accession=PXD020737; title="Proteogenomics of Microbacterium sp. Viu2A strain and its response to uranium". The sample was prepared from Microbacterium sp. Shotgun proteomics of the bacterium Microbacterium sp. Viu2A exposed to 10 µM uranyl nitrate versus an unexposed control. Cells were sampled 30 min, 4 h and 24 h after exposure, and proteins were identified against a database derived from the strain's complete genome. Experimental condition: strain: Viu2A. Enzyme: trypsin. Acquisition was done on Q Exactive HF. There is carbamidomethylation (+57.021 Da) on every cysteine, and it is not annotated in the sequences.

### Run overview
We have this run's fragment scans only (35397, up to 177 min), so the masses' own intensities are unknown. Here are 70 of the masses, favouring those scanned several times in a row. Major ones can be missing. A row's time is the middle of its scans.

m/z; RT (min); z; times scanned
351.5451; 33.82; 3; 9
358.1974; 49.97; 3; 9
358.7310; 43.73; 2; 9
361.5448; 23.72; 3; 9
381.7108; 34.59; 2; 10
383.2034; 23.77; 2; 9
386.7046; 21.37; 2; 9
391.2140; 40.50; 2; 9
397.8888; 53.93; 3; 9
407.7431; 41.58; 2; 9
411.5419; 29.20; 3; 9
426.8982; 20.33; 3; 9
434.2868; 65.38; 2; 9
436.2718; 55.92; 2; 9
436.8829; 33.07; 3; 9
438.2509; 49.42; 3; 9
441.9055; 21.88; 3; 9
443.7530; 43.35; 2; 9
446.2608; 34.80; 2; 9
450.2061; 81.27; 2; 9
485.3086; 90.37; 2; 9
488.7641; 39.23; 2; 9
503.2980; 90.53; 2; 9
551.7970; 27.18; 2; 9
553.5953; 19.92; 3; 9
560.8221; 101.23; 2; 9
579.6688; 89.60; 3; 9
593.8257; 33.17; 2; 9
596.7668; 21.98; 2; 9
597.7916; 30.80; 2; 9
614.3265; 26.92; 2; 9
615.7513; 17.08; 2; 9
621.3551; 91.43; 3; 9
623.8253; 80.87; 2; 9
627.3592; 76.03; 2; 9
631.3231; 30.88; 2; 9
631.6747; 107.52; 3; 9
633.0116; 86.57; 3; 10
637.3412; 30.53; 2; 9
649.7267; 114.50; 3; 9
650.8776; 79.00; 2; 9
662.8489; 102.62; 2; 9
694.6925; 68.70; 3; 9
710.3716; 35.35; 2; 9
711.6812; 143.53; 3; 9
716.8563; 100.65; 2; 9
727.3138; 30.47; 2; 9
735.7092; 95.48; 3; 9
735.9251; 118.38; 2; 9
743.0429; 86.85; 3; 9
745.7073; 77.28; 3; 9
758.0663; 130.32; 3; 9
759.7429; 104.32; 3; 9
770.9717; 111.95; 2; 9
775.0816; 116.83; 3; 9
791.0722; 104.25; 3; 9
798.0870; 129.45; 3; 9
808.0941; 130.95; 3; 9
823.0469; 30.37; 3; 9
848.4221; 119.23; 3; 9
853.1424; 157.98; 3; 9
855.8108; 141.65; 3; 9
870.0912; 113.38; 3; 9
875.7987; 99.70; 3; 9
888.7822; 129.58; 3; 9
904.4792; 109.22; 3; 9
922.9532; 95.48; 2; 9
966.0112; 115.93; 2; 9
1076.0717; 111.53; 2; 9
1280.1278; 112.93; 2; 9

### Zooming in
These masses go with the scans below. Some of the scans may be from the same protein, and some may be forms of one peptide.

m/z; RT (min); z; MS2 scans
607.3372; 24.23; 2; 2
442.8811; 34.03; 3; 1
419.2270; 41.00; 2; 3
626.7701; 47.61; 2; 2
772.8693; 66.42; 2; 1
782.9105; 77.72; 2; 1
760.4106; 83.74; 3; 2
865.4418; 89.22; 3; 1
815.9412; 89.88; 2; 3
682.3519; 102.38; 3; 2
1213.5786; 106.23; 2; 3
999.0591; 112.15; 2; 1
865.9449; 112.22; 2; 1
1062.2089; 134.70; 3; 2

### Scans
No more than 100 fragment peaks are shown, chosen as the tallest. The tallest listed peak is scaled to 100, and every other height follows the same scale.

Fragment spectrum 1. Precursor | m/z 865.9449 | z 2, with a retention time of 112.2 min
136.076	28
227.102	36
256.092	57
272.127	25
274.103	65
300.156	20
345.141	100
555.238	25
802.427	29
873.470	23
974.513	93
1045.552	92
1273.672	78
Match: GTDAIDLATAAAAEAIEK
Posterior probability: 90%
Other contenders: -
Peak assignments: 802.427 = y8 | 873.470 = y9 | 974.513 = y10 | 1045.552 = y11 | 1273.672 = y13 | 274.103 = b3 | 345.141 = b4 | 256.092 = b3-H2O | 555.238 = b6-H2O | 272.127 = int. AAE | 300.156 = int. DAI

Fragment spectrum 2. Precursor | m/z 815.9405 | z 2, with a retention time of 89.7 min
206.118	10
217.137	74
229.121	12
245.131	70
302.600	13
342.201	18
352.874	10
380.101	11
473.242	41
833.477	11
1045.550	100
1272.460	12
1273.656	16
Match: MIIDLPDTTVSQVAK
Posterior probability: 90%
Other contenders: -
Peak assignments: 833.477 = y8 | 1045.550 = y10 | 1273.656 = y12 | 245.131 = b2 | 473.242 = b4 | 217.137 = a2 | 342.201 = int. IID

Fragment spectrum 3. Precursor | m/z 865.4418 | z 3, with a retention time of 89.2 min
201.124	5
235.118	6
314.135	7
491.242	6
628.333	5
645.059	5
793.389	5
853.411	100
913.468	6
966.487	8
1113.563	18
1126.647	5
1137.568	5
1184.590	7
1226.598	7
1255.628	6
Match: EALDKAGVEPTDIAAFIPHQANMR
Posterior probability: 90%
Other contenders: -
Peak assignments: 491.242 = y4 | 853.411 = y7 | 966.487 = y8 | 1113.563 = y9 | 1184.590 = y10 | 1255.628 = y11 | 628.333 = b6 | 913.468 = b9 | 1226.598 = b12 | 235.118 = int. PH | 314.135 = int. PTD

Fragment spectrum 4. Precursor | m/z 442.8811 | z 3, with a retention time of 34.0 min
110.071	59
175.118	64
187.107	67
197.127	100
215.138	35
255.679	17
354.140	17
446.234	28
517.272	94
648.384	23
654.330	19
Match: ELDVTDHAGVDR
Posterior probability: 90%
Other contenders: -
Peak assignments: 175.118 = y1 | 446.234 = y4 | 517.272 = y5 | 654.330 = y6 | 215.138 = a2 | 354.140 = int. TDH | 110.071 = Imm-H

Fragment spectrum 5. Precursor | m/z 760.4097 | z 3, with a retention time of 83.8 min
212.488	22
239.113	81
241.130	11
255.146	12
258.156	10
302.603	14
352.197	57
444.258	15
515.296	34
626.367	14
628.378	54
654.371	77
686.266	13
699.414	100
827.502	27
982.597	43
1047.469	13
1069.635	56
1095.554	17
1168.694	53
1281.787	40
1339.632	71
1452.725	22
Match: none found

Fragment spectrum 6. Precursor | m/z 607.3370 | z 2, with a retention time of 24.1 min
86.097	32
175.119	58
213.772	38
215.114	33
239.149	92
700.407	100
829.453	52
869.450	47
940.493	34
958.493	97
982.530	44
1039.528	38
Match: VREEGGAVALGR
Posterior probability: 99%
Other contenders: -
Peak assignments: 175.119 = y1 | 700.407 = y8 | 829.453 = y9 | 958.493 = y10 | 869.450 = b9 | 982.530 = b10 | 215.114 = y2-NH3 | 940.493 = y10-H2O | 239.149 = b2-NH3 | 86.097 = Imm-L/I

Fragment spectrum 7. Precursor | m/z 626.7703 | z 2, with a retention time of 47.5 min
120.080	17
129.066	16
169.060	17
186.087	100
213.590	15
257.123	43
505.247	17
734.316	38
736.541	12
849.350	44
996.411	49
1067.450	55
Match: GQAFDNDSGWR
Posterior probability: 99%
Other contenders: -
Peak assignments: 505.247 = y4 | 734.316 = y6 | 849.350 = y7 | 996.411 = y8 | 1067.450 = y9 | 186.087 = b2 | 257.123 = b3 | 169.060 = b2-NH3 | 120.080 = Imm-F

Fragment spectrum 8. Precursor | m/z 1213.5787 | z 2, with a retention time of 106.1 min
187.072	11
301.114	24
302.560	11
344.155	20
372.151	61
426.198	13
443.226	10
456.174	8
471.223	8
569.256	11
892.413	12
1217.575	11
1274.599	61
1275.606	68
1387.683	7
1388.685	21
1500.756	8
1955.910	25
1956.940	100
Match: GENAVPNEDLIGPIDSSDEWIR
Posterior probability: 90%
Other contenders: -
Peak assignments: 892.413 = y7 | 1217.575 = y10 | 1274.599 = y11 | 1387.683 = y12 | 1500.756 = y13 | 1955.910 = y17 | 187.072 = b2 | 301.114 = b3 | 372.151 = b4 | 471.223 = b5 | 344.155 = a4 | 443.226 = a5 | 456.174 = int. PNED | 569.256 = int. PNEDL | 1275.606 = y11 M+1

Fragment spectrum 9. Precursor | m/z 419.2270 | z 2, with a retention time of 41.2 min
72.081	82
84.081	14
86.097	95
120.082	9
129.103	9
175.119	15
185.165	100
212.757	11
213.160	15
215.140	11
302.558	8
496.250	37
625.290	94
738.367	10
Match: VLEFSSR
Posterior probability: 99%
Other contenders: -
Peak assignments: 175.119 = y1 | 496.250 = y4 | 625.290 = y5 | 738.367 = y6 | 213.160 = b2 | 185.165 = a2 | 72.081 = Imm-V | 86.097 = Imm-L/I | 120.082 = Imm-F

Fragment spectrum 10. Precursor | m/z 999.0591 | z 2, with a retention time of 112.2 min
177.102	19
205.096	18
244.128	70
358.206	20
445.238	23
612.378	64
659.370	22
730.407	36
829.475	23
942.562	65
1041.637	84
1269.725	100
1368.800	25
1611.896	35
Match: SGVAADQVDLVIVATISNPK
Posterior probability: 90%
Other contenders: -
Peak assignments: 358.206 = y3 | 445.238 = y4 | 659.370 = y6 | 730.407 = y7 | 829.475 = y8 | 942.562 = y9 | 1041.637 = y10 | 1269.725 = y12 | 1368.800 = y13 | 1611.896 = y15 | 244.128 = b3

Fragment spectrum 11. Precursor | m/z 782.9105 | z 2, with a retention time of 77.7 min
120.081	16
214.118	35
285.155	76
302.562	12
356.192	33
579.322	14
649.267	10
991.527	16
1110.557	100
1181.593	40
Match: VNAVAPGYVDTGVFR
Posterior probability: 90%
Other contenders: -
Peak assignments: 579.322 = y5 | 1110.557 = y10 | 1181.593 = y11 | 214.118 = b2 | 285.155 = b3 | 356.192 = int. NAVA | 120.081 = Imm-F

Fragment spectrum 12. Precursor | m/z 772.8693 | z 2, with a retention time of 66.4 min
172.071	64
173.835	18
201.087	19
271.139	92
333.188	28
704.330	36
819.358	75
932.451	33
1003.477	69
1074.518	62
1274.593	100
Match: NGVAEAAIDAANDASR
Posterior probability: 99%
Other contenders: -
Peak assignments: 333.188 = y3 | 704.330 = y7 | 819.358 = y8 | 1003.477 = y10 | 1074.518 = y11 | 1274.593 = y13 | 172.071 = b2 | 271.139 = b3 | 201.087 = int. AE

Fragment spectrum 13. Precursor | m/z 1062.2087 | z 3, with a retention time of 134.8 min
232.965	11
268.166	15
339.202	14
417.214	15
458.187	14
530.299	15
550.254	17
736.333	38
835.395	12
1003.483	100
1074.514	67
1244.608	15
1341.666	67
Match: SISFLLGDGAGAALIGPSDTPGIAPAVWGSDGSK
Posterior probability: 60%
Other contenders: -
Peak assignments: 550.254 = y6 | 736.333 = y7 | 835.395 = y8 | 1003.483 = y10 | 1074.514 = y11 | 1244.608 = y13 | 1341.666 = y14 | 417.214 = b4-H2O | 530.299 = b5-H2O | 268.166 = int. IGP | 339.202 = int. PGIA

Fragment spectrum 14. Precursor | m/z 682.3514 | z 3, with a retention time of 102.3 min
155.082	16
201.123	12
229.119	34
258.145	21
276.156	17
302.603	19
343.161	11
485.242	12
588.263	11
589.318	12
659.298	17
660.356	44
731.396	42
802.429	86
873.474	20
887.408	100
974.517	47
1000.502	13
Relative to scan 1, the neutral mass is about 314.16 Da heavier. Recurring here: that scan's y8, y9 and y10. Moved by the same mass: that scan's b3 to 588.263 (b6 here), b4 to 659.298 (b7 here).
Match: ADKGTDAIDLATAAAAEAIEK
Posterior probability: 99%
Other contenders: -
Peak assignments: 276.156 = y2 | 589.318 = y5 | 660.356 = y6 | 731.396 = y7 | 802.429 = y8 | 873.474 = y9 | 974.517 = y10 | 588.263 = b6 | 659.298 = b7 | 887.408 = b9 | 1000.502 = b10 | 258.145 = y2-H2O | 201.123 = int. ID-CO | 229.119 = int. ID | 343.161 = int. AAAE

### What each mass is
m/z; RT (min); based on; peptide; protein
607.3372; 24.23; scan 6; VREEGGAVALGR; Glucose-6-phosphate dehydrogenase assembly protein OpcA (A0ACD4BA87)
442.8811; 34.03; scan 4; ELDVTDHAGVDR; SDR family oxidoreductase (A0ACD4B747)
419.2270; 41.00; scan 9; VLEFSSR; otsB
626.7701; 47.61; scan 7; GQAFDNDSGWR; Exodeoxyribonuclease III (A0AAD3ZYR8)
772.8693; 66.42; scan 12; NGVAEAAIDAANDASR; Glucose-6-phosphate dehydrogenase assembly protein OpcA (A0ACD4BA87)
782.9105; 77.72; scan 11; VNAVAPGYVDTGVFR; SDR family oxidoreductase (A0ACD4B747)
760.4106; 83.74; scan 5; unknown; -
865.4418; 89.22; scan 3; EALDKAGVEPTDIAAFIPHQANMR; Beta-ketoacyl-[acyl-carrier-protein] synthase III (A0A4Y4B9M6)
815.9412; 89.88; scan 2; MIIDLPDTTVSQVAK; Glucose-6-phosphate dehydrogenase assembly protein OpcA (A0ACD4BA87)
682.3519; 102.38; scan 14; ADKGTDAIDLATAAAAEAIEK; Beta-ketoacyl-[acyl-carrier-protein] synthase III (A0A4Y4B9M6)
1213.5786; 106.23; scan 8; GENAVPNEDLIGPIDSSDEWIR; Beta-ketoacyl-[acyl-carrier-protein] synthase III (A0A4Y4B9M6)
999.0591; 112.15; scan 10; SGVAADQVDLVIVATISNPK; Beta-ketoacyl-[acyl-carrier-protein] synthase III (A0A4Y4B9M6)
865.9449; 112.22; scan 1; GTDAIDLATAAAAEAIEK; Beta-ketoacyl-[acyl-carrier-protein] synthase III (A0A4Y4B9M6)
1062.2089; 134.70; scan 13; SISFLLGDGAGAALIGPSDTPGIAPAVWGSDGSK (uncertain); Beta-ketoacyl-[acyl-carrier-protein] synthase III (A0A4Y4B9M6), if the peptide is right

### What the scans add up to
- Scans 1, 3, 8, 10 and 14: 5 peptides of Beta-ketoacyl-[acyl-carrier-protein] synthase III (F6W70_09190, A0A4Y4B9M6, Microbacterium maritypicum). These scans cover residues 24-45, 56-96 and 240-263 of its 333 residues. Scan 13 may belong here too.
- Scans 2, 6 and 12: 3 peptides of Glucose-6-phosphate dehydrogenase assembly protein OpcA (NMQ05_08020, A0ACD4BA87, Microbacterium maritypicum). These scans cover residues 1-15, 20-31 and 41-56 of its 311 residues.
- Scans 4 and 11: 2 peptides of SDR family oxidoreductase (NMQ05_00885, A0ACD4B747, Microbacterium maritypicum). These scans cover residues 54-65 and 172-186 of its 253 residues.